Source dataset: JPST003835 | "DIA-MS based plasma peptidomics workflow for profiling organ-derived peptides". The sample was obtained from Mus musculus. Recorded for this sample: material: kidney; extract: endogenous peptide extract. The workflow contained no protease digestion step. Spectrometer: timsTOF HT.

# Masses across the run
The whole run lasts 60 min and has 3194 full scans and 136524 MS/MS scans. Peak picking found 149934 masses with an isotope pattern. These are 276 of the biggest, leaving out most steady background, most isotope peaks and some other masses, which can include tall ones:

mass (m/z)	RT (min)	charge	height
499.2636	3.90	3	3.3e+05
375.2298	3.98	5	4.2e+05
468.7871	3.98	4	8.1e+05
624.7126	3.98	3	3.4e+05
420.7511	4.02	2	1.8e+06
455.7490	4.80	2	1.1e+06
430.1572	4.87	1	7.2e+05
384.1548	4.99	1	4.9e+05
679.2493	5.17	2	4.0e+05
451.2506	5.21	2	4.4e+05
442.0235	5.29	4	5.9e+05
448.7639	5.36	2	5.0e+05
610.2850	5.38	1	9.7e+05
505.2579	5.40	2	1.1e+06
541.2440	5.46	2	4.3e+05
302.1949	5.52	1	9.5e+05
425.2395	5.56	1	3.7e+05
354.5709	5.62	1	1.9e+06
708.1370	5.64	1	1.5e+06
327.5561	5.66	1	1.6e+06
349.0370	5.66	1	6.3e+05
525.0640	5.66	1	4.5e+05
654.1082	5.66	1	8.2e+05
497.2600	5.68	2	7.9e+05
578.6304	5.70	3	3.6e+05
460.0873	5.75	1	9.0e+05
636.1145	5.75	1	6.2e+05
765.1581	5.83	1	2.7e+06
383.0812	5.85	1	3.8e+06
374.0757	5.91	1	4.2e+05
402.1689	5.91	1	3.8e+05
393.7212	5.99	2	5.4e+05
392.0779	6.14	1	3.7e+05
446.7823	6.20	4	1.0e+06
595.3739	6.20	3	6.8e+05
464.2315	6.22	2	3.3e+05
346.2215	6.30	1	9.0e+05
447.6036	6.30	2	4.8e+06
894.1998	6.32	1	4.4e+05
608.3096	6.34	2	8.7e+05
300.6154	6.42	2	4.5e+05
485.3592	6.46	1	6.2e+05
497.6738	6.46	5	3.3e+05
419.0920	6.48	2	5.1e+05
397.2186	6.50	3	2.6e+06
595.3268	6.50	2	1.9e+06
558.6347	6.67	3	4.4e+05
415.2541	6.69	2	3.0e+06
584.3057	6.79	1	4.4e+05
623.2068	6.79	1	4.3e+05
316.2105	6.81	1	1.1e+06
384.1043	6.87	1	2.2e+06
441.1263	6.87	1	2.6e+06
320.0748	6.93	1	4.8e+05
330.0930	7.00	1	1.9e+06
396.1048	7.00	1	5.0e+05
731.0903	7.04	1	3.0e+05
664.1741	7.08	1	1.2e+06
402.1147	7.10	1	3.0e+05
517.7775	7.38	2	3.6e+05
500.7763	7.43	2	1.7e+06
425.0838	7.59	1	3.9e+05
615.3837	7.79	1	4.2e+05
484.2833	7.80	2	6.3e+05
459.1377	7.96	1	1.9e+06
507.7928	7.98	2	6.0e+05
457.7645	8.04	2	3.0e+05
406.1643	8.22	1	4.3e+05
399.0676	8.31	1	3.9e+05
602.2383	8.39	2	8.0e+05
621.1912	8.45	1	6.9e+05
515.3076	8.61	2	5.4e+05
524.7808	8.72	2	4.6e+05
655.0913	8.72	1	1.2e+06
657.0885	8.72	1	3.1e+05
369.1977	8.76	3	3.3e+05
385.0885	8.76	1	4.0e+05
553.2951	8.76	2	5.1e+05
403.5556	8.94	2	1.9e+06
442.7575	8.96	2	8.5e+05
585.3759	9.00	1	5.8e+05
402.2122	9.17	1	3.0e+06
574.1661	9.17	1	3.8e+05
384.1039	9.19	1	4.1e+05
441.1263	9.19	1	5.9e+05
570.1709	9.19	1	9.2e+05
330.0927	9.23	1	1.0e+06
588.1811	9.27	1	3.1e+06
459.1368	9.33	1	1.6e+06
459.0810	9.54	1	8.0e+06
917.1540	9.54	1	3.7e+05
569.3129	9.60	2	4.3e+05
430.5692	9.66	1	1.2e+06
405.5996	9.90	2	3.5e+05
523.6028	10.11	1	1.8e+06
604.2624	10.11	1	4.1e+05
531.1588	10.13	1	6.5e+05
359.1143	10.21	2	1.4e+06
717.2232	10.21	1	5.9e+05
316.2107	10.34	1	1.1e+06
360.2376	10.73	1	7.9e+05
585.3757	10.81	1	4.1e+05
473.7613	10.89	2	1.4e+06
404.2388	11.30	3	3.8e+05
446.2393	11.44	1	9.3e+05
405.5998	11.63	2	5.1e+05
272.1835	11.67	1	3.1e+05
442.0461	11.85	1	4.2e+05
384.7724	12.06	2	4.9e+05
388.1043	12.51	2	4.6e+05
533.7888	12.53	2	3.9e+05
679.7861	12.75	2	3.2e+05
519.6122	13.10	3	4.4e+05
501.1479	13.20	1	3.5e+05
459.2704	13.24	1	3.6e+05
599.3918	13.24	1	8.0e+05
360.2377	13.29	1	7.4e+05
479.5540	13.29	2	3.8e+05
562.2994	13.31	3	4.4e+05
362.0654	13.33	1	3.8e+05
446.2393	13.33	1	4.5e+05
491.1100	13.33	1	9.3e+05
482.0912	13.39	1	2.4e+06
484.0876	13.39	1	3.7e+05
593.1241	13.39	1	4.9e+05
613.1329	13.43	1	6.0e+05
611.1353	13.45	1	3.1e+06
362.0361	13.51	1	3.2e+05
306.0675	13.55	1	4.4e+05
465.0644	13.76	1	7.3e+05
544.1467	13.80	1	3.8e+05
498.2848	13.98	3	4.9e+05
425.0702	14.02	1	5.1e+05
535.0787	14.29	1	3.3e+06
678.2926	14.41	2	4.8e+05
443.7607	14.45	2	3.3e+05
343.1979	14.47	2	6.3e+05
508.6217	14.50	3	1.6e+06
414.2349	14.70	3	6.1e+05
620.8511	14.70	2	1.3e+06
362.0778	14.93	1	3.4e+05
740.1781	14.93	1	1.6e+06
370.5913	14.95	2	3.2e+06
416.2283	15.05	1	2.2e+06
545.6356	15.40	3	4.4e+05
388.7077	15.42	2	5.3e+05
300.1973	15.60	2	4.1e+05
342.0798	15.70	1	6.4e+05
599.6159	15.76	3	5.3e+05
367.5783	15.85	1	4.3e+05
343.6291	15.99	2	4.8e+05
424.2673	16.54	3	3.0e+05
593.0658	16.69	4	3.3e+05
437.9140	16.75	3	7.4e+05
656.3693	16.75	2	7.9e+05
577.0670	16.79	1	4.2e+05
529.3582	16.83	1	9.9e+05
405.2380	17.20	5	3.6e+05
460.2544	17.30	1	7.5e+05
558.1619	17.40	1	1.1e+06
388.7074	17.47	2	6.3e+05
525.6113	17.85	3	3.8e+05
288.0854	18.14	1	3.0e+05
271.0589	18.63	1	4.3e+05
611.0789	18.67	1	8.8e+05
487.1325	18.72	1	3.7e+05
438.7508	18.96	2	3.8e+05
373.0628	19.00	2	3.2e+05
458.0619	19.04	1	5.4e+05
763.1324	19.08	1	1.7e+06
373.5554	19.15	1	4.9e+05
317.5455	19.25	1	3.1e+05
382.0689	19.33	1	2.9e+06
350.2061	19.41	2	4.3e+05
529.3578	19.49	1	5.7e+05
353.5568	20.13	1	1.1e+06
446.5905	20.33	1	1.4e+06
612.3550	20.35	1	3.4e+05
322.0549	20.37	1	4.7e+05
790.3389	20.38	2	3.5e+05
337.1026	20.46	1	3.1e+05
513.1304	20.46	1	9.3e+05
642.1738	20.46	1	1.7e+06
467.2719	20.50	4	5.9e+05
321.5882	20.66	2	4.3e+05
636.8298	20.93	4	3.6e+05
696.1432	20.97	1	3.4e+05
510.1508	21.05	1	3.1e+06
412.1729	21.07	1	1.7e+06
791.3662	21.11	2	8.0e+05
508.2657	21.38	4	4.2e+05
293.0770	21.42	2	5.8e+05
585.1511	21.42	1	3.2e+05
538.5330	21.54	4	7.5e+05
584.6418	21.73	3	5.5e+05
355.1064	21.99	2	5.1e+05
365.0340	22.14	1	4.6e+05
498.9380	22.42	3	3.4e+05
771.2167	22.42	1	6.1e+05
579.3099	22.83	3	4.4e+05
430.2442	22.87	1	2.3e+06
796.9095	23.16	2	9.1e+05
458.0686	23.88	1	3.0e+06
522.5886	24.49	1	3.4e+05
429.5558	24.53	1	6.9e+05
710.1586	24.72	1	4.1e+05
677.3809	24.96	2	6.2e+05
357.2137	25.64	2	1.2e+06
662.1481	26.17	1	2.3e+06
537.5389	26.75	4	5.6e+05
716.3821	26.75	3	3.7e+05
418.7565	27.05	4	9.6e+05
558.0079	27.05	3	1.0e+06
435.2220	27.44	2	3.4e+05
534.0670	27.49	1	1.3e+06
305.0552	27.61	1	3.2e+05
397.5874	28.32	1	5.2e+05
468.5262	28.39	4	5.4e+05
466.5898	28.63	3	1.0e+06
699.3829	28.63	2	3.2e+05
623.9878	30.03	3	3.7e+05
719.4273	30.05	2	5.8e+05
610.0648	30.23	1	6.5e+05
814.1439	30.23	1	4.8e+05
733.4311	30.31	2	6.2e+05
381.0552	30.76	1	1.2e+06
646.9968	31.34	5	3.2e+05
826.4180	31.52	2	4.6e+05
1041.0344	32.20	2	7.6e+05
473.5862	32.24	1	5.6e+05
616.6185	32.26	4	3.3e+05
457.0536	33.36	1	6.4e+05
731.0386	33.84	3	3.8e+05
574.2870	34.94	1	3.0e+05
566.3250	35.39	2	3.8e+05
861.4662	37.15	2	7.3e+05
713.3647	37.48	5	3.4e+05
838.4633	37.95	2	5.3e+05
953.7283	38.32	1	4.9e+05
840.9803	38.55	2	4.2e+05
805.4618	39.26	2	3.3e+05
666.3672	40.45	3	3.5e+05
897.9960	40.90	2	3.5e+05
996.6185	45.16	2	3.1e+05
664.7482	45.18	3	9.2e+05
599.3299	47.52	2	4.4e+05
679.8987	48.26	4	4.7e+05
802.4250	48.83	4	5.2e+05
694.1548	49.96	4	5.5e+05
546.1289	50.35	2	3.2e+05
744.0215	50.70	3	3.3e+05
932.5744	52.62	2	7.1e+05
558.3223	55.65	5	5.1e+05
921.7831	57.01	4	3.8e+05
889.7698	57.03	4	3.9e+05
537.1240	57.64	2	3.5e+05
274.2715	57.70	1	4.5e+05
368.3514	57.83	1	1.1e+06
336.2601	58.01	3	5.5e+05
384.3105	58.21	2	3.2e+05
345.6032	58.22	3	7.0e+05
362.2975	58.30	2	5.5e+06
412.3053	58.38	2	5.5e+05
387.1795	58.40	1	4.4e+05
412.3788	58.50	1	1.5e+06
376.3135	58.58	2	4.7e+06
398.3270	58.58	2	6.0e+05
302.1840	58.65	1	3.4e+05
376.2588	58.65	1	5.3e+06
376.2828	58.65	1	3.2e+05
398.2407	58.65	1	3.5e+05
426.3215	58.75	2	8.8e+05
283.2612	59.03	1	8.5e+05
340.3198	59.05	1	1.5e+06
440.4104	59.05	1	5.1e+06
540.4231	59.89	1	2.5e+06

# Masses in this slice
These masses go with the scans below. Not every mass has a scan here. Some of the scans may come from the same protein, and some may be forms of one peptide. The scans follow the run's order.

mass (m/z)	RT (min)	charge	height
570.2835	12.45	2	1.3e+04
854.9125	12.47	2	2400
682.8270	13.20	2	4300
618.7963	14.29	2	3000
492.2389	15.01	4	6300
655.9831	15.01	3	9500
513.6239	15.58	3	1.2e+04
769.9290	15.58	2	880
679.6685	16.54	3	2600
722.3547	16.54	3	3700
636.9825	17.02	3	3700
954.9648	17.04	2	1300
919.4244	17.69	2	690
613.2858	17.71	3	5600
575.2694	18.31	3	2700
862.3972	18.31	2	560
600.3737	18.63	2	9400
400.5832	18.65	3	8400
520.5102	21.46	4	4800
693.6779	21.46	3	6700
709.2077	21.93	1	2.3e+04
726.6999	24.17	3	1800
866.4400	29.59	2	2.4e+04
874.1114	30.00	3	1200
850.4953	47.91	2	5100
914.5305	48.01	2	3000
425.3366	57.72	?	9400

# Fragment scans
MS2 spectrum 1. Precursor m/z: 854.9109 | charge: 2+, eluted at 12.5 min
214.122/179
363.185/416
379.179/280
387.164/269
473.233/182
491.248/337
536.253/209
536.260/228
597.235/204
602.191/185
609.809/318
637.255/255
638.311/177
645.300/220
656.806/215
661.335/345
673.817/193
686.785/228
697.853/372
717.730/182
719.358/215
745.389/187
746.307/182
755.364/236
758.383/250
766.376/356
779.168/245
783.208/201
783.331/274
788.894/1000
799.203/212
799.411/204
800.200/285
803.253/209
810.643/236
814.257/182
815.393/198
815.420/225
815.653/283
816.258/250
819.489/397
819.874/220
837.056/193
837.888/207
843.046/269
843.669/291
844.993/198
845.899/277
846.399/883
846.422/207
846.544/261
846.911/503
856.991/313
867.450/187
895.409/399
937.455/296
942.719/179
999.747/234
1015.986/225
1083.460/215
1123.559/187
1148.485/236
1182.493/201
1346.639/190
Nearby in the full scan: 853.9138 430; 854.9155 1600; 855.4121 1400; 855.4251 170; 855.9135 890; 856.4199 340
Interpreted peaks: 363.185: y3+, 491.248: y4+, 638.311: y5+, 766.376: y6+, 387.164: b4+, 536.260: b10++, 1346.639: b12+, 673.817: b12++, 473.233: y4-H2O+, 846.399: precursor-NH3++
Proposed peptides:
  SNNAKEAVEQFQKTD [90%]

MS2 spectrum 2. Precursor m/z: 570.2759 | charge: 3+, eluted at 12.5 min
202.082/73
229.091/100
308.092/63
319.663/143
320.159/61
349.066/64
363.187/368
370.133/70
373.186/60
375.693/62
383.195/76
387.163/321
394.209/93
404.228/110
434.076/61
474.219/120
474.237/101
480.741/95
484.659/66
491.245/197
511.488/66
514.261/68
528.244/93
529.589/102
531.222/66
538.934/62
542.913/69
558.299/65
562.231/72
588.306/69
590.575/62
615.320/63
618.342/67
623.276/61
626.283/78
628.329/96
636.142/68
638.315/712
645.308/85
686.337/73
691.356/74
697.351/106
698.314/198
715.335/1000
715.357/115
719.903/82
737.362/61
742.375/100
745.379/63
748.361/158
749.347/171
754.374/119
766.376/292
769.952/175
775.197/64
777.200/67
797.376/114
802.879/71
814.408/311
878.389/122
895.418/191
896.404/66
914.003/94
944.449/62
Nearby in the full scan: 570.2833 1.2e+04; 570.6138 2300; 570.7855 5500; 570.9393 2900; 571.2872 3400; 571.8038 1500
Same neutral mass as scan 1, in a different charge state and at about the same time. Recurring here: that scan's b4+, y3+, y4+, y5+ and y6+.
Interpreted peaks: 363.187: y3+, 491.245: y4+, 638.315: y5+, 319.663: y5++, 766.376: y6+, 895.418: y7+, 697.351: y12++, 754.374: y13++, 202.082: b2+, 387.163: b4+, 715.335: b7+, 814.408: b8+, 474.219: y4-NH3+, 748.361: y6-H2O+, 749.347: y6-NH3+, 878.389: y7-NH3+, 745.379: y13-H2O++, 802.879: y14-NH3++, 370.133: b4-NH3+, 626.283: b6-H2O+, 698.314: b7-NH3+, 797.376: b8-NH3+, 229.091: int NN, 404.228: int FQK
Proposed peptides:
  SNNAKEAVEQFQKTD [99%]

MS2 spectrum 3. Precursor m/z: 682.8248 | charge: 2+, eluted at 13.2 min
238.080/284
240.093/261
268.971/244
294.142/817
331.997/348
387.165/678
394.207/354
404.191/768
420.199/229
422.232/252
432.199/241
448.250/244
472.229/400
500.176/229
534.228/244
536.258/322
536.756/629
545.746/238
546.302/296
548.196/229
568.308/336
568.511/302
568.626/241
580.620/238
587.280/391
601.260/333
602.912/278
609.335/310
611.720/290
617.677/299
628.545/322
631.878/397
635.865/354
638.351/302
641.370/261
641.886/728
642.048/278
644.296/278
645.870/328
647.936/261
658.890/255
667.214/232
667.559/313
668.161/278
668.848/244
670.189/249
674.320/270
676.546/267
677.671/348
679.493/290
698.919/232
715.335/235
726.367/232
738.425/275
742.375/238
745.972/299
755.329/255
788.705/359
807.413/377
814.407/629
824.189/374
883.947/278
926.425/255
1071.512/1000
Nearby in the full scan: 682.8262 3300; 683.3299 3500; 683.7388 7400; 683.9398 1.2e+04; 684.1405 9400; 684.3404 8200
Compared with scan 2, the neutral mass is about 344.17 Da lighter. The peaks in common include scan 2's b4+, b7+ and b8+. Moved by the same mass: that scan's y5+ to 294.142 (y2+ here).
Interpreted peaks: 294.142: y2+, 387.165: b4+, 644.296: b6+, 715.335: b7+, 814.407: b8+, 472.229: b9++, 1071.512: b10+, 536.258: b10++, 404.191: y3-H2O+, 534.228: y4-NH3+, 926.425: b9-NH3+, 674.320: precursor-NH3++
Proposed peptides:
  SNNAKEAVEQFQ [85%]

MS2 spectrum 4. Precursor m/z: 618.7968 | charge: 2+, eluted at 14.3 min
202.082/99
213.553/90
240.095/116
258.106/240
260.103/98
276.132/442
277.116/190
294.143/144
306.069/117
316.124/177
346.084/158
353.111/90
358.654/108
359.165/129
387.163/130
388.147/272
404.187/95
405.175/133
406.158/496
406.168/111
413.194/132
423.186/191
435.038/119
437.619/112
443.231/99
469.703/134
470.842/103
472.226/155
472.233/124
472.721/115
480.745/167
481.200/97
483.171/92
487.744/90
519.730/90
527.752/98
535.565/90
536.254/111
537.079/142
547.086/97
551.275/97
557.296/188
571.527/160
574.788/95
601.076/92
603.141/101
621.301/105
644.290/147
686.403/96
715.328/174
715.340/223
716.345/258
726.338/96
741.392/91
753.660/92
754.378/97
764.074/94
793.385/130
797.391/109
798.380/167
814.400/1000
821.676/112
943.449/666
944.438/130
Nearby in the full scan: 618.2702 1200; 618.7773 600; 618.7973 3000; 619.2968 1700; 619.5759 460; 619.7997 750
Relative to scan 3, this peptide measures about 128.06 Da lighter. The peaks in common include that scan's b4+, b6+, b7+, b8+, b9++ and b10++. Moved by the same mass: that scan's b10+ to 943.449 (b9+ here).
Interpreted peaks: 294.143: y2+, 423.186: y3+, 202.082: b2+, 316.124: b3+, 387.163: b4+, 644.290: b6+, 715.340: b7+, 814.400: b8+, 943.449: b9+, 472.226: b9++, 536.254: b10++, 276.132: y2-H2O+, 277.116: y2-NH3+, 405.175: y3-H2O+, 406.158: y3-NH3+, 359.165: a4+
Proposed peptides:
  SNNAKEAVEQF [99%]

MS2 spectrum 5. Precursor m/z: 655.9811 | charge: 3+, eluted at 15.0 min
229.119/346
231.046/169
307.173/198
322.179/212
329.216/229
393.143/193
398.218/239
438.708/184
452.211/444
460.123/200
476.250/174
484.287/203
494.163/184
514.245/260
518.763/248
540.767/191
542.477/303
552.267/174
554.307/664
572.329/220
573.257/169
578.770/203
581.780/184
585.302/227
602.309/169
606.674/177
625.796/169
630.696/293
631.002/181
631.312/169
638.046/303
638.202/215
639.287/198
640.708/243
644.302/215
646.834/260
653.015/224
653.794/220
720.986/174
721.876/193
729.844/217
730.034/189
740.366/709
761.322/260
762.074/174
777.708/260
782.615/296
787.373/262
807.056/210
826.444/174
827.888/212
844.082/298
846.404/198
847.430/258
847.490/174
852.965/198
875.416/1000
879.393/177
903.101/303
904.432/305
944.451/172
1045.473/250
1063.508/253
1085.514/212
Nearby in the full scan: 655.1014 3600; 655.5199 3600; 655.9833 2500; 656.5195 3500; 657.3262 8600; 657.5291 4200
Interpreted peaks: 398.218: y3+, 554.307: y5+, 740.366: y7+, 452.211: y8++, 581.780: y11++, 639.287: y12++, 875.416: b8+, 1063.508: b10+, 573.257: y11-NH3++, 787.373: b7-NH3+, 944.451: b9-H2O+, 847.430: a8+
Proposed peptides:
  FQDKLGDASTYADGVHNK [90%]

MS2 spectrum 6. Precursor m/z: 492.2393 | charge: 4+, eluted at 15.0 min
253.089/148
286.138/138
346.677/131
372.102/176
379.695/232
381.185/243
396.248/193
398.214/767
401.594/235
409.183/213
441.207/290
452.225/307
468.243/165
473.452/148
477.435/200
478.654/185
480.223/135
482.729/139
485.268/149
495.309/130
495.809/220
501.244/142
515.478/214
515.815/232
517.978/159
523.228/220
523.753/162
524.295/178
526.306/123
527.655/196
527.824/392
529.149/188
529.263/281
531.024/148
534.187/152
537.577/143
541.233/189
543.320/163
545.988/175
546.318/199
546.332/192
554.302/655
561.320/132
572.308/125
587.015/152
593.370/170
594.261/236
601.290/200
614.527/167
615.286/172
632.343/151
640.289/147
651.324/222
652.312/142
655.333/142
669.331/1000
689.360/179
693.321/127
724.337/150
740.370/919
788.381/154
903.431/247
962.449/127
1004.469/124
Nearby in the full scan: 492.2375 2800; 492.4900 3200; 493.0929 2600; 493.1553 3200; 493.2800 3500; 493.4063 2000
The same neutral mass as scan 5, in a different charge state and at about the same time. The peaks in common include scan 5's y3+, y5+ and y7+.
Interpreted peaks: 398.214: y3+, 554.302: y5+, 669.331: y6+, 740.370: y7+, 903.431: y8+, 452.225: y8++, 1004.469: y9+, 724.337: y14++, 788.381: y15++, 632.343: b5+, 689.360: b6+, 962.449: b9+, 381.185: y3-NH3+, 651.324: y6-H2O+, 652.312: y6-NH3+, 501.244: b4-H2O+, 523.753: b10-NH3++, 640.289: b12-H2O++, 286.138: int LGD, 409.183: int DGVH, 485.268: int QDKL
Proposed peptides:
  FQDKLGDASTYADGVHNK [99%]

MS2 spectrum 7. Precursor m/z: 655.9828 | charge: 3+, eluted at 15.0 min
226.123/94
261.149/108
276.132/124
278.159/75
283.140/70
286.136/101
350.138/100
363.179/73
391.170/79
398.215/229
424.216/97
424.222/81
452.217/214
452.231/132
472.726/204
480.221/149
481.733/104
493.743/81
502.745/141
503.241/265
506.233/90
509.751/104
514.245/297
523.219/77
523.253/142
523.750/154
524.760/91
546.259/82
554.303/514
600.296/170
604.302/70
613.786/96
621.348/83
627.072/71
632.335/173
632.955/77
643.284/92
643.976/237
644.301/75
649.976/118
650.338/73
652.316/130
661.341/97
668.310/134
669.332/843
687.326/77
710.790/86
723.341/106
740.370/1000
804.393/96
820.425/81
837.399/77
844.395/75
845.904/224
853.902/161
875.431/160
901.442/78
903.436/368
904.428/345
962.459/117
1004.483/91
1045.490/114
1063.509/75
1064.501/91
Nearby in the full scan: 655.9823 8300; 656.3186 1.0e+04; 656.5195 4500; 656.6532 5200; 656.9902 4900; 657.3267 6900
The same neutral mass as scan 6, in a different charge state and at about the same time. The peaks in common include that scan's b9+, y3+, y5+, y6+, y7+, y8+, y8++ and y9+.
Interpreted peaks: 398.215: y3+, 554.303: y5+, 669.332: y6+, 740.370: y7+, 903.436: y8+, 452.217: y8++, 1004.483: y9+, 502.745: y9++, 546.259: y10++, 845.904: y16++, 276.132: b2+, 632.335: b5+, 804.393: b7+, 875.431: b8+, 962.459: b9+, 481.733: b9++, 1063.509: b10+, 613.786: b11++, 652.316: y6-NH3+, 723.341: y7-NH3+, 493.743: y9-H2O++, 837.399: y16-NH3++, 472.726: b9-H2O++, 1045.490: b10-H2O+, 523.253: b10-H2O++, 523.750: b10-NH3++, 844.395: b16-H2O++, 649.976: precursor-H2O+++, 350.138: int YAD
Proposed peptides:
  FQDKLGDASTYADGVHNK [99%]

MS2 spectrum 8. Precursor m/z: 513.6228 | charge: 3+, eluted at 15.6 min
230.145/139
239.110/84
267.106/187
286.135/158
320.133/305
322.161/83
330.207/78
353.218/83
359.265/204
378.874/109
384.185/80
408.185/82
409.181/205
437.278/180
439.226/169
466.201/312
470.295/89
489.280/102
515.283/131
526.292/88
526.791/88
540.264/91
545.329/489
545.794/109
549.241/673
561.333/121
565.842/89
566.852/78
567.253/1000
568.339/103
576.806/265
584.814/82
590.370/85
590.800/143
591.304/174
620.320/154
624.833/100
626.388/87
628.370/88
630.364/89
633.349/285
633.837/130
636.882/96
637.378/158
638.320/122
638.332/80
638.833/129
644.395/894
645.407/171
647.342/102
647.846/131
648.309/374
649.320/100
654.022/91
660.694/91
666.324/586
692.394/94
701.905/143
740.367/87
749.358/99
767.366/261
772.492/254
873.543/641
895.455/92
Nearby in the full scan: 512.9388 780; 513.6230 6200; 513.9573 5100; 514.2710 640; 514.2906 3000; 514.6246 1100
Interpreted peaks: 359.265: y3+, 545.329: y5+, 644.395: y6+, 772.492: y7+, 873.543: y8+, 437.278: y8++, 565.842: y11++, 636.882: y13++, 267.106: b2+, 409.181: b4+, 466.201: b5+, 567.253: b6+, 666.324: b7+, 767.366: b8+, 384.185: b8++, 895.455: b9+, 590.800: b12++, 647.342: b13++, 470.295: y4-H2O+, 626.388: y6-H2O+, 628.370: y13-NH3++, 692.394: y14-H2O++, 320.133: b3-H2O+, 549.241: b6-H2O+, 648.309: b7-H2O+, 749.358: b8-H2O+, 439.226: b9-H2O++, 638.332: b13-H2O++, 638.833: b13-NH3++, 239.110: a2+, 638.320: a7+, 591.304: b12++ M+1, 647.846: b13++ M+1
Proposed peptides:
  HEAAGTVTKVGELVK [99%]

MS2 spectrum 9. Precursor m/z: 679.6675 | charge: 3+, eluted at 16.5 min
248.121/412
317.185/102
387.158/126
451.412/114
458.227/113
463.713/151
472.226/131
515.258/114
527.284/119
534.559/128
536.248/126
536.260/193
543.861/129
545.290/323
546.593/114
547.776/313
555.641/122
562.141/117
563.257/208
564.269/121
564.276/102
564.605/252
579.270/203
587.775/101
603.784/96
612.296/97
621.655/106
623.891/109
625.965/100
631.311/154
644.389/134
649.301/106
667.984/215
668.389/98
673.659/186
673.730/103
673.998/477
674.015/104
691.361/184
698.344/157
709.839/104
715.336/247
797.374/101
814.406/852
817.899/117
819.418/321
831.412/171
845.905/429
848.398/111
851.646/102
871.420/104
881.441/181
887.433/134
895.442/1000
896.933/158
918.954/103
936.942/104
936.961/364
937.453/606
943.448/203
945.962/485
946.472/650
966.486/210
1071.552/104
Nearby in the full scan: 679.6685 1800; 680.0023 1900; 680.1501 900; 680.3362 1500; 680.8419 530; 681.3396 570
Against scan 1, the neutral mass is about 328.17 Da heavier. Shared peaks include scan 1's b4+ and b10++. Shifted by that mass: scan 1's y3+ to 691.361 (y6+ here), y4+ to 819.418 (y7+ here), y5+ to 966.486 (y8+ here).
Interpreted peaks: 248.121: y2+, 691.361: y6+, 819.418: y7+, 966.486: y8+, 547.776: y9++, 612.296: y10++, 387.158: b4+, 515.258: b5+, 715.336: b7+, 814.406: b8+, 943.448: b9+, 472.226: b9++, 536.260: b10++, 845.905: b15++, 895.442: b16++, 945.962: b17++, 603.784: y10-NH3++, 797.374: b8-NH3+, 463.713: b9-NH3++, 936.961: b17-H2O++, 937.453: b17-NH3++, 673.659: precursor-H2O+++, 673.998: precursor-NH3+++, 946.472: b17++ M+1
Proposed peptides:
  SNNAKEAVEQFQKTDVTQ [99%]

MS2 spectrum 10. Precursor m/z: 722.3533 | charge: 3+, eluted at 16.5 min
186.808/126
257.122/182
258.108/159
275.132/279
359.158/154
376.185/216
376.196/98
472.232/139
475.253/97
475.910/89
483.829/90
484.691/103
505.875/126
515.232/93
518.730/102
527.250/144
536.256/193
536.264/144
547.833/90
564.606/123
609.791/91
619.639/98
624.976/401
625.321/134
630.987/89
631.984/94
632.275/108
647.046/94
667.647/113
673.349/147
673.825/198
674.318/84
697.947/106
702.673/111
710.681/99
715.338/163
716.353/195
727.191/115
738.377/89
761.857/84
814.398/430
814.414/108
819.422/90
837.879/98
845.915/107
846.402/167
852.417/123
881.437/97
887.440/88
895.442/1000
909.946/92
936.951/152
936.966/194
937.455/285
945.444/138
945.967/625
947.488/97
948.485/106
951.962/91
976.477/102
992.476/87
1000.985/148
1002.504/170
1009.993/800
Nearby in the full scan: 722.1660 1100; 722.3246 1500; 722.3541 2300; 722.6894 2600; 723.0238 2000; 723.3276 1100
Relative to scan 9, the neutral mass is about 128.06 Da heavier. Recurring here: scan 9's b7+, b8+, b9++, b10++, b15++, b16++ and b17++. Shifted by that mass: scan 9's y2+ to 376.185 (y3+ here), y6+ to 819.422 (y7+ here), y7+ to 947.488 (y8+ here).
Interpreted peaks: 275.132: y2+, 376.185: y3+, 475.253: y4+, 819.422: y7+, 947.488: y8+, 715.338: b7+, 814.398: b8+, 472.232: b9++, 536.256: b10++, 609.791: b11++, 673.825: b12++, 845.915: b15++, 895.442: b16++, 945.967: b17++, 1009.993: b18++, 258.108: y2-NH3+, 359.158: y3-NH3+, 881.437: y15-NH3++, 527.250: b10-H2O++, 936.951: b17-H2O++, 937.455: b17-NH3++, 1000.985: b18-H2O++, 716.353: precursor-H2O+++, 948.485: y8+ M+1
Proposed peptides:
  SNNAKEAVEQFQKTDVTQQ [99%]

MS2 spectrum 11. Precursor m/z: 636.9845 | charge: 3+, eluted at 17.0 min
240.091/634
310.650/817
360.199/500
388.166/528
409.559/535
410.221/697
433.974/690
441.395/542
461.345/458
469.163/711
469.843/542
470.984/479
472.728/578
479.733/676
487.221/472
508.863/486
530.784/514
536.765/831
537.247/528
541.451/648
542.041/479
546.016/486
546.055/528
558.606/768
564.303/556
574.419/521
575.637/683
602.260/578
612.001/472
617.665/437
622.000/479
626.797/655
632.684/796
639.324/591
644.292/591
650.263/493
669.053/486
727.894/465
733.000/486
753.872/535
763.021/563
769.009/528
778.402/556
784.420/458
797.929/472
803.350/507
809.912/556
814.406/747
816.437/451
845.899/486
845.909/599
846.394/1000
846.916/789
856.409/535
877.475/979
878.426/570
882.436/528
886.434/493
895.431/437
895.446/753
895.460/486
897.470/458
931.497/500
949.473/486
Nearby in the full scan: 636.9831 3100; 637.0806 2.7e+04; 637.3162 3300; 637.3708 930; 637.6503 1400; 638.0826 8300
Against scan 9, this peptide measures about 128.05 Da lighter. The peaks in common include that scan's b8+, b15++ and b16++.
Interpreted peaks: 644.292: b6+, 814.406: b8+, 845.909: b15++, 895.446: b16++, 949.473: y8-NH3+, 886.434: b16-H2O++
Proposed peptides:
  SNNAKEAVEQFQKTDVT [90%]

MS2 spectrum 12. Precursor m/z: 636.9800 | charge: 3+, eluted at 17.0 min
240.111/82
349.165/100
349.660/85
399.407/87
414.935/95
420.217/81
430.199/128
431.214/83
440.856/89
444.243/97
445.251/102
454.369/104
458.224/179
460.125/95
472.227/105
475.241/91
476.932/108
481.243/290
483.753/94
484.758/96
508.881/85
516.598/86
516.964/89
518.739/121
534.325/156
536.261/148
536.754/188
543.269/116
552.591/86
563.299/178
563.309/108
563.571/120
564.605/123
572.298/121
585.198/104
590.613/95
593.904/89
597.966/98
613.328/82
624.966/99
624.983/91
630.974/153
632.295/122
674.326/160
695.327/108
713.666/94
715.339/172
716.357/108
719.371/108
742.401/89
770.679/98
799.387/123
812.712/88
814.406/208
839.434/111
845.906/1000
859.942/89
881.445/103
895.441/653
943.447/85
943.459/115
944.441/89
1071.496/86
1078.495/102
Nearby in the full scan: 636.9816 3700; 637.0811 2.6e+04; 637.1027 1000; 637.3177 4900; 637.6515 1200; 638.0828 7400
Same precursor as scan 11 and at about the same time. Recurring here: that scan's b8+, b15++ and b16++.
Interpreted peaks: 563.299: y5+, 483.753: y8++, 715.339: b7+, 814.406: b8+, 943.447: b9+, 472.227: b9++, 1071.496: b10+, 536.261: b10++, 845.906: b15++, 895.441: b16++, 674.326: y6-NH3+, 475.241: y8-NH3++, 1078.495: y9-NH3+, 349.165: b7-H2O++, 349.660: b7-NH3++, 630.974: precursor-H2O+++, 444.243: int KTDV
Proposed peptides:
  SNNAKEAVEQFQKTDVT [90%]

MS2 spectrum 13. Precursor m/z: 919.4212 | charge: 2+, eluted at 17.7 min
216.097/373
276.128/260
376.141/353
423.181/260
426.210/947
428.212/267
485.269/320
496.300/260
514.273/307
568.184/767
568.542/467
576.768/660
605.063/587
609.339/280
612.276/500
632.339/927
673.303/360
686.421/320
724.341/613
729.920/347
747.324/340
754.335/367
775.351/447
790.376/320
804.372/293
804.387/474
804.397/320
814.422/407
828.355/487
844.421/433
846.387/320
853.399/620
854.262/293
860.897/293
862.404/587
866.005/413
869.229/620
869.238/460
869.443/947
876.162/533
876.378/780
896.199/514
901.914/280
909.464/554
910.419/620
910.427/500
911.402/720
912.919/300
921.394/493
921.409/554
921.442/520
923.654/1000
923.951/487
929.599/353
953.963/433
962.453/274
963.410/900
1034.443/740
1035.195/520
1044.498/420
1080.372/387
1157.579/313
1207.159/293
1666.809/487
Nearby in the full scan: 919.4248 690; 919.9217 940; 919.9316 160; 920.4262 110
Against scan 7, the neutral mass is about 128.10 Da lighter. The peaks in common include that scan's b5+, b7+ and b9+. Shifted by that mass: scan 7's y5+ to 426.210 (y4+ here), y7+ to 612.276 (y6+ here), y8+ to 775.351 (y7+ here), y9+ to 876.378 (y8+ here).
Interpreted peaks: 426.210: y4+, 612.276: y6+, 775.351: y7+, 876.378: y8+, 963.410: y9+, 1034.443: y10+, 724.341: y14++, 632.339: b5+, 804.387: b7+, 962.453: b9+, 853.399: b16++, 910.419: precursor-H2O++, 485.269: int QDKL
Proposed peptides:
  FQDKLGDASTYADGVHN [99%]

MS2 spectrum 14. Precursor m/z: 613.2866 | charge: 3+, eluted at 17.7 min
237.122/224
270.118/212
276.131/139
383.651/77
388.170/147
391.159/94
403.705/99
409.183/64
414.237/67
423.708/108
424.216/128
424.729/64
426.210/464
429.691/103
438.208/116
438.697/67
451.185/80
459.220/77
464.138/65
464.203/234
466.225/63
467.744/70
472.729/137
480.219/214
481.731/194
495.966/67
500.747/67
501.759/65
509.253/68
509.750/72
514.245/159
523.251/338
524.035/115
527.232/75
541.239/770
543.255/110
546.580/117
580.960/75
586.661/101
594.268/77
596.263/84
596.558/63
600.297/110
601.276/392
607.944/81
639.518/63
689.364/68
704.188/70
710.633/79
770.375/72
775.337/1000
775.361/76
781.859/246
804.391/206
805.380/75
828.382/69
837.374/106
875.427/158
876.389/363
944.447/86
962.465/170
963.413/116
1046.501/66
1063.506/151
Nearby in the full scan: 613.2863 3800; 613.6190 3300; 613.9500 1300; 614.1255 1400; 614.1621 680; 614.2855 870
The same neutral mass as scan 13, in a different charge state and at about the same time. Recurring here: scan 13's b7+, b9+, y4+, y7+, y8+ and y9+.
Interpreted peaks: 270.118: y2+, 426.210: y4+, 541.239: y5+, 775.337: y7+, 388.170: y7++, 876.389: y8+, 438.697: y8++, 963.413: y9+, 781.859: y15++, 276.131: b2+, 391.159: b3+, 689.364: b6+, 804.391: b7+, 875.427: b8+, 438.208: b8++, 962.465: b9+, 481.731: b9++, 1063.506: b10+, 409.183: y4-NH3+, 594.268: y6-H2O+, 429.691: y8-H2O++, 837.374: y16-NH3++, 944.447: b9-H2O+, 472.729: b9-H2O++, 523.251: b10-H2O++, 414.237: int DKLG, 451.185: int TYAD
Proposed peptides:
  FQDKLGDASTYADGVHN [99%]

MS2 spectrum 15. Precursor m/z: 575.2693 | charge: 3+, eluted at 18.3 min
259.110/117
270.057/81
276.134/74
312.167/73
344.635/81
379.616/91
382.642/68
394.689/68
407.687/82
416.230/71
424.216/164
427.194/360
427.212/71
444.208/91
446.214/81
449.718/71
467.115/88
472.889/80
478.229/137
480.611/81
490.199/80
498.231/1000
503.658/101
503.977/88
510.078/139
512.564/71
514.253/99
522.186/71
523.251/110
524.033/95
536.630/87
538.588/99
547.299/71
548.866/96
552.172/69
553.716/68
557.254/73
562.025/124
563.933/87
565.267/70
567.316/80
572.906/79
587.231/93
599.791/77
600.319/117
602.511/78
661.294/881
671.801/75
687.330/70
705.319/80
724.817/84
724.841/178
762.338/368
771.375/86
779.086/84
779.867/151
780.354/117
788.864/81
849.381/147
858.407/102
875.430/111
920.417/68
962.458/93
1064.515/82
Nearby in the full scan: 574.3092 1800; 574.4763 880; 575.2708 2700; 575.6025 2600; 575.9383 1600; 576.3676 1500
Relative to scan 13, the neutral mass is about 114.04 Da lighter. Recurring here: scan 13's b9+. Shifted by that mass: scan 13's y4+ to 312.167 (y3+ here), y6+ to 498.231 (y5+ here), y7+ to 661.294 (y6+ here), y8+ to 762.338 (y7+ here), y9+ to 849.381 (y8+ here).
Interpreted peaks: 312.167: y3+, 427.194: y4+, 498.231: y5+, 661.294: y6+, 762.338: y7+, 849.381: y8+, 920.417: y9+, 724.841: y14++, 788.864: y15++, 276.134: b2+, 875.430: b8+, 962.458: b9+, 779.867: y15-H2O++, 780.354: y15-NH3++, 259.110: b2-NH3+, 858.407: b8-NH3+, 523.251: b10-H2O++
Proposed peptides:
  FQDKLGDASTYADGVH [99%]

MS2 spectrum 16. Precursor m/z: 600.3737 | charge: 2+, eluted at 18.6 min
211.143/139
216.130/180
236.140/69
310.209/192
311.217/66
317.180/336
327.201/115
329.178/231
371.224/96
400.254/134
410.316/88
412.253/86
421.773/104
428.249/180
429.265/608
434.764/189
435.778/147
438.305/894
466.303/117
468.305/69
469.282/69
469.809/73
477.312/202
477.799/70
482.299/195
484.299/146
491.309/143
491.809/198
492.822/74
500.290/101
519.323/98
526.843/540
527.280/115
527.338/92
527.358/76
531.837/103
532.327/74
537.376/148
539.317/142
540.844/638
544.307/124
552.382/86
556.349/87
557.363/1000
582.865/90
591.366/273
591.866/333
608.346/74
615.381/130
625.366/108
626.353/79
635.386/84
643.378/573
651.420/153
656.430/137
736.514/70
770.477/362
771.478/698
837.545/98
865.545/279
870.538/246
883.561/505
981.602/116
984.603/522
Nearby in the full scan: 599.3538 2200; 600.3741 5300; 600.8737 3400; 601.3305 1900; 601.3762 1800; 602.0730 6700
Interpreted peaks: 429.265: y4+, 557.363: y5+, 656.430: y6+, 770.477: y7+, 883.561: y8+, 984.603: y9+, 317.180: b3+, 544.307: b5+, 643.378: b6+, 771.478: b7+, 434.764: b8++, 981.602: b9+, 491.309: b9++, 540.844: b10++, 865.545: y8-H2O+, 484.299: y9-NH3++, 412.253: b4-H2O+, 527.280: b5-NH3+, 625.366: b6-H2O+, 626.353: b6-NH3+, 482.299: b9-H2O++, 531.837: b10-H2O++, 532.327: b10-NH3++, 615.381: a6+, 591.366: precursor-H2O++, 591.866: precursor-NH3++, 211.143: int PL, 310.209: int PLV, 327.201: int LNV, 329.178: int TLN, 428.249: int TLNV, 438.305: int VKPL
Proposed peptides:
  SKTLNVKPLVT [99%]

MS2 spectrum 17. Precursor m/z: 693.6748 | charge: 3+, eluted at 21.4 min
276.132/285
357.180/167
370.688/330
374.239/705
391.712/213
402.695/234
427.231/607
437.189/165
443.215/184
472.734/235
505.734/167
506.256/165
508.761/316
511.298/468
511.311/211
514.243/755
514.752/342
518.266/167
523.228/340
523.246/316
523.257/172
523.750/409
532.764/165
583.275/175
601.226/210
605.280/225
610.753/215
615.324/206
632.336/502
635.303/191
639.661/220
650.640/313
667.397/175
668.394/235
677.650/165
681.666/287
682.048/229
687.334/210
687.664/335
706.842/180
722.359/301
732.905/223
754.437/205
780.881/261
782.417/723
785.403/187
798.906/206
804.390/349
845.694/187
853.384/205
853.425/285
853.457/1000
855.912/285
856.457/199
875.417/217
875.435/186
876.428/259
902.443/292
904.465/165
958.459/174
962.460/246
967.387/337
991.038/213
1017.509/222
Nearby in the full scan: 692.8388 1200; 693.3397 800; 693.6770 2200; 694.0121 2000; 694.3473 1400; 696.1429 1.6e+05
Compared with scan 6, the neutral mass is about 113.07 Da heavier. Recurring here: that scan's b5+ and b9+. Moved by the same mass, divided by the ion's charge: scan 6's y3+ to 511.298 (y4+ here), y6+ to 782.417 (y7+ here), y7+ to 853.457 (y8+ here), y8++ to 508.761 (y9++ here), y14++ to 780.881 (y15++ here).
Interpreted peaks: 374.239: y3+, 511.298: y4+, 667.397: y6+, 782.417: y7+, 391.712: y7++, 853.457: y8+, 427.231: y8++, 508.761: y9++, 780.881: y15++, 902.443: y17++, 276.132: b2+, 632.336: b5+, 804.390: b7+, 402.695: b7++, 875.417: b8+, 962.460: b9+, 853.384: b16++, 687.334: y13-NH3++, 615.324: b5-NH3+, 472.734: b9-H2O++, 523.246: b10-H2O++, 523.750: b10-NH3++, 605.280: b11-NH3++, 687.664: precursor-H2O+++
Proposed peptides:
  FQDKLGDASTYADGVHNKL [99%]

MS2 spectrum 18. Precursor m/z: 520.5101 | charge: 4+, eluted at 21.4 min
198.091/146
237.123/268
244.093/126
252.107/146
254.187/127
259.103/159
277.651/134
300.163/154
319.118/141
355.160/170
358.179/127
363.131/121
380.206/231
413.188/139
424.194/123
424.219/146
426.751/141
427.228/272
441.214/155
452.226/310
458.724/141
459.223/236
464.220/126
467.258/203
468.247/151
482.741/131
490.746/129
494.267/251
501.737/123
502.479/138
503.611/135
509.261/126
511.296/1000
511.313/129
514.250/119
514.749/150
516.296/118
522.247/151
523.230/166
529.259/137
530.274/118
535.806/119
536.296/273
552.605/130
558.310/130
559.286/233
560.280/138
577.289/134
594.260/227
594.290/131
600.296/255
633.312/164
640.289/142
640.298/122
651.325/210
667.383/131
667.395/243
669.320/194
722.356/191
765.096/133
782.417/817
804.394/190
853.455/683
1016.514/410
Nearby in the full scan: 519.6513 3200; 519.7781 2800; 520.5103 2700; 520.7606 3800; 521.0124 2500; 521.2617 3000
Same neutral mass as scan 17, at another charge and at about the same time. Recurring here: that scan's b7+, y4+, y6+, y7+, y8+ and y8++.
Interpreted peaks: 511.296: y4+, 667.383: y6+, 782.417: y7+, 853.455: y8+, 427.228: y8++, 1016.514: y9+, 559.286: y10++, 464.220: y13+++, 804.394: b7+, 494.267: y4-NH3+, 594.290: y11-NH3++, 259.103: b2-NH3+, 640.298: b12-H2O++, 244.093: int GDA, 380.206: int HNK
Proposed peptides:
  FQDKLGDASTYADGVHNKL [90%]

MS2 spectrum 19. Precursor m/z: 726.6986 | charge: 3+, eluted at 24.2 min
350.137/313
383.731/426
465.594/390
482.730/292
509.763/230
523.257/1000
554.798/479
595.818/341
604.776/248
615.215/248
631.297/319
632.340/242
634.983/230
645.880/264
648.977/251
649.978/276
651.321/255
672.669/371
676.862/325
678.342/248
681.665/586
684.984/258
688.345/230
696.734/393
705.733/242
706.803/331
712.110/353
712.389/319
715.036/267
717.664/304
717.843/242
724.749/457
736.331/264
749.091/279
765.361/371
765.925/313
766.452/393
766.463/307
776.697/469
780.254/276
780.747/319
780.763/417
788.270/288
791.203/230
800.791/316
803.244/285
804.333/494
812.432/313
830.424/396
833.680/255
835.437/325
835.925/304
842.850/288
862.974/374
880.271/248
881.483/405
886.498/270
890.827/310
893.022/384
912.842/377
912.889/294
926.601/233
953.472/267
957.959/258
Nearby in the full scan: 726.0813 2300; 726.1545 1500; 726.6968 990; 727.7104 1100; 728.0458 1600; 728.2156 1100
Relative to scan 17, this peptide measures about 99.07 Da heavier. The peaks in common include that scan's b5+. Shifted by that mass, divided by the ion's charge: that scan's y6+ to 766.452 (y7+ here), y7+ to 881.483 (y8+ here), y15++ to 830.424 (y16++ here).
Interpreted peaks: 766.452: y7+, 383.731: y7++, 881.483: y8+, 830.424: y16++, 632.340: b5+, 765.361: y15-NH3++, 604.776: b11-H2O++
Proposed peptides:
  FQDKLGDASTYADGVHNKLV [60%]

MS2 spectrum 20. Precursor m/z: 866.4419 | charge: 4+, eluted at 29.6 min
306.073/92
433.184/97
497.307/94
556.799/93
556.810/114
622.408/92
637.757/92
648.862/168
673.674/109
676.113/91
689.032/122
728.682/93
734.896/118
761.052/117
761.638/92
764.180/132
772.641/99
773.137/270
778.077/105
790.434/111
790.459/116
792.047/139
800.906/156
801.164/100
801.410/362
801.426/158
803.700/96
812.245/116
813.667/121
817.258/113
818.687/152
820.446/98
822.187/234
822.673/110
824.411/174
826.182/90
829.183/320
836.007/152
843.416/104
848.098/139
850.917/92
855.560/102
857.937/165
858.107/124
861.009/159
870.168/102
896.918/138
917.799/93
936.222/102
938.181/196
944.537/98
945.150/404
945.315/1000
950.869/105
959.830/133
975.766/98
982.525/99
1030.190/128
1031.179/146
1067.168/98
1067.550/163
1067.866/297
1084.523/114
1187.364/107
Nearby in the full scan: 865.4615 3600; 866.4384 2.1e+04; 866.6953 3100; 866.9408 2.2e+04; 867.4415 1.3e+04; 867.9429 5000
Interpreted peaks: none
Proposed peptides: none found

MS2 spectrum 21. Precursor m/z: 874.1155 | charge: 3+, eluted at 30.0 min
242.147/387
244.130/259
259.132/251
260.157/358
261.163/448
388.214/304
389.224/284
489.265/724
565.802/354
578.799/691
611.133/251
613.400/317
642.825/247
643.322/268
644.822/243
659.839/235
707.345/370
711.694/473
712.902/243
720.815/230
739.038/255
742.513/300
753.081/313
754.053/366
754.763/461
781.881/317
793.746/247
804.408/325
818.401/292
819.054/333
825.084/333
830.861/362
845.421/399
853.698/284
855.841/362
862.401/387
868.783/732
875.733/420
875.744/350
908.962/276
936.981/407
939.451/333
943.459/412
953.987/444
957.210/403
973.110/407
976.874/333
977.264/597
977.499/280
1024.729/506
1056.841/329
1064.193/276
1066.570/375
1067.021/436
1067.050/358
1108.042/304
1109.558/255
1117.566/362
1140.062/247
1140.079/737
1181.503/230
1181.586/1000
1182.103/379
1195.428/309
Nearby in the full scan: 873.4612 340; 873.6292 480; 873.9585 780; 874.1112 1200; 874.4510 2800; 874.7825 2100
Interpreted peaks: 260.157: y2+, 388.214: y3+, 489.265: y4+, 804.408: y7+, 578.799: b11++, 643.322: b12++, 707.345: b13++, 908.962: b16++, 242.147: y2-H2O+, 659.839: y11-NH3++, 1108.042: b20-H2O++
Proposed peptides:
  TQLSNNAKEAVEQFQKTDVTQQL [90%]

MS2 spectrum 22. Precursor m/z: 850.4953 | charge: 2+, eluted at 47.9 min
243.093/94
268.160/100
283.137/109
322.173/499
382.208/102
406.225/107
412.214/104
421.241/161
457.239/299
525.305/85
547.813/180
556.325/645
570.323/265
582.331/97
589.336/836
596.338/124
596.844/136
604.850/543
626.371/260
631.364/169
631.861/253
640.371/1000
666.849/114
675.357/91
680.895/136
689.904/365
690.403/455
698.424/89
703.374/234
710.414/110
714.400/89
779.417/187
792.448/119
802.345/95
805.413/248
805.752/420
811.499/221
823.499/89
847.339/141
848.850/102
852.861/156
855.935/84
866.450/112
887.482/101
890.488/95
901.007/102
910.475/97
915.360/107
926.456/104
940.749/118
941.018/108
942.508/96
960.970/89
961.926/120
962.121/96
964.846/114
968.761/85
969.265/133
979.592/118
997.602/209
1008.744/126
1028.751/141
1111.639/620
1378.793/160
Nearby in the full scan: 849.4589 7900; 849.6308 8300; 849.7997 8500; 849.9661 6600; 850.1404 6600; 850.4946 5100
Interpreted peaks: 322.173: y3+, 421.241: y4+, 589.336: y6+, 703.374: y7+, 457.239: b5+, 570.323: b6+, 698.424: b7+, 811.499: b8+, 997.602: b10+, 1111.639: b11+, 556.325: b11++, 604.850: b12++, 640.371: b13++, 1378.793: b14+, 689.904: b14++, 979.592: b10-H2O+, 547.813: b11-NH3++, 596.338: b12-NH3++, 631.364: b13-H2O++, 631.861: b13-NH3++, 680.895: b14-H2O++, 283.137: int NPA, 382.208: int VNPA, 596.844: b12-NH3++ M+1, 690.403: b14++ M+1
Proposed peptides:
  AANSLLKLSVNPAVFGV [99%]

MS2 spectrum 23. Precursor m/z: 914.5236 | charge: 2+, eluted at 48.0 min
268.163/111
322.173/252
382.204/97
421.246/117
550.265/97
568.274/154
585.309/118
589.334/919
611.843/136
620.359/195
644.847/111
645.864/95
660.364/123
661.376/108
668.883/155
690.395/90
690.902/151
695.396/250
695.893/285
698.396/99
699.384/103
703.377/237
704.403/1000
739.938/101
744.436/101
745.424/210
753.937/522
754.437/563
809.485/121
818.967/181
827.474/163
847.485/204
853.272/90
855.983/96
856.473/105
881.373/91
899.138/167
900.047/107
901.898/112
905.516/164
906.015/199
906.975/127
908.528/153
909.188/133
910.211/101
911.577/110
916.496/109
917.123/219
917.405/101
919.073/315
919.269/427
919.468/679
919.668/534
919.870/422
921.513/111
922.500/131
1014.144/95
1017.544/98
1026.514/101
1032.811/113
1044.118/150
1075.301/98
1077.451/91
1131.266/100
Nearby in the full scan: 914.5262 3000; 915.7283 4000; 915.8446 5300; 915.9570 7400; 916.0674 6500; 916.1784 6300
Against scan 22, the neutral mass is about 128.06 Da heavier. Shared peaks include scan 22's y3+, y4+, y6+ and y7+. Moved by the same mass, divided by the ion's charge: scan 22's b5+ to 585.309 (b6+ here), b11++ to 620.359 (b12++ here), b12++ to 668.883 (b13++ here), b13++ to 704.403 (b14++ here), b14++ to 753.937 (b15++ here).
Interpreted peaks: 322.173: y3+, 421.246: y4+, 589.334: y6+, 703.377: y7+, 585.309: b6+, 698.396: b7+, 620.359: b12++, 668.883: b13++, 704.403: b14++, 753.937: b15++, 827.474: b16++, 855.983: b17++, 568.274: b6-NH3+, 611.843: b12-NH3++, 660.364: b13-NH3++, 695.396: b14-H2O++, 695.893: b14-NH3++, 745.424: b15-NH3++, 818.967: b16-NH3++, 905.516: precursor-H2O++, 906.015: precursor-NH3++, 754.437: b15++ M+1
Proposed peptides:
  QAANSLLKLSVNPAVFGV [99%]

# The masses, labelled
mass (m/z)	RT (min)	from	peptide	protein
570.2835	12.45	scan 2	SNNAKEAVEQFQKTD	Apoa4
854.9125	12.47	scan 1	SNNAKEAVEQFQKTD	Apoa4
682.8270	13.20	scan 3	SNNAKEAVEQFQ	Apoa4
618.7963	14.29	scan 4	SNNAKEAVEQF	Apoa4
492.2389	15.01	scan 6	FQDKLGDASTYADGVHNK	Apoa4
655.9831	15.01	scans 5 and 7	FQDKLGDASTYADGVHNK	Apoa4
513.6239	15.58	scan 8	HEAAGTVTKVGELVK	Sord
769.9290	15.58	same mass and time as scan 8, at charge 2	HEAAGTVTKVGELVK	Sord
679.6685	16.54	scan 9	SNNAKEAVEQFQKTDVTQ	Apoa4
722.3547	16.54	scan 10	SNNAKEAVEQFQKTDVTQQ	Apoa4
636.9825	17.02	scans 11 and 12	SNNAKEAVEQFQKTDVT	Apoa4
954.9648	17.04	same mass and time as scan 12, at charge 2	SNNAKEAVEQFQKTDVT	Apoa4
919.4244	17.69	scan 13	FQDKLGDASTYADGVHN	Apoa4
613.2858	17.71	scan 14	FQDKLGDASTYADGVHN	Apoa4
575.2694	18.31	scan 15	FQDKLGDASTYADGVH	Apoa4
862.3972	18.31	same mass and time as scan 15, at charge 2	FQDKLGDASTYADGVH	Apoa4
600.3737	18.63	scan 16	SKTLNVKPLVT	Sord
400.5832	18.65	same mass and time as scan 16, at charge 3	SKTLNVKPLVT	Sord
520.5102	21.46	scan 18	FQDKLGDASTYADGVHNKL	Apoa4
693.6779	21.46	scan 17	FQDKLGDASTYADGVHNKL	Apoa4
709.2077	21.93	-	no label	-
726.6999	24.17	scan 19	FQDKLGDASTYADGVHNKLV (uncertain)	Apoa4, if the peptide is right
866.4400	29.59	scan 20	no label	-
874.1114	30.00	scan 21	TQLSNNAKEAVEQFQKTDVTQQL	Apoa4
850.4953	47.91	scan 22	AANSLLKLSVNPAVFGV	Vwa5a
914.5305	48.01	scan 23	QAANSLLKLSVNPAVFGV	Vwa5a
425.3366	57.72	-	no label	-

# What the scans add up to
- Scans 1, 2, 3, 4, 5, 6, 7, 9, 10, 11, 12, 13, 14, 15, 17, 18 and 21: 11 peptides of Apolipoprotein A-IV (Apoa4, P06728). These scans cover residues 36-58 and 62-80 of its 395 residues. Scan 19 may belong here too.
- Scans 8 and 16: 2 peptides of Sorbitol dehydrogenase (Sord, Q64442). These scans cover residues 70-84 and 313-323 of its 357 residues.
- Scans 22 and 23: 2 peptides of von Willebrand factor A domain-containing protein 5A (Vwa5a, Q99KC8). These scans cover residues 776-793 of its 793 residues.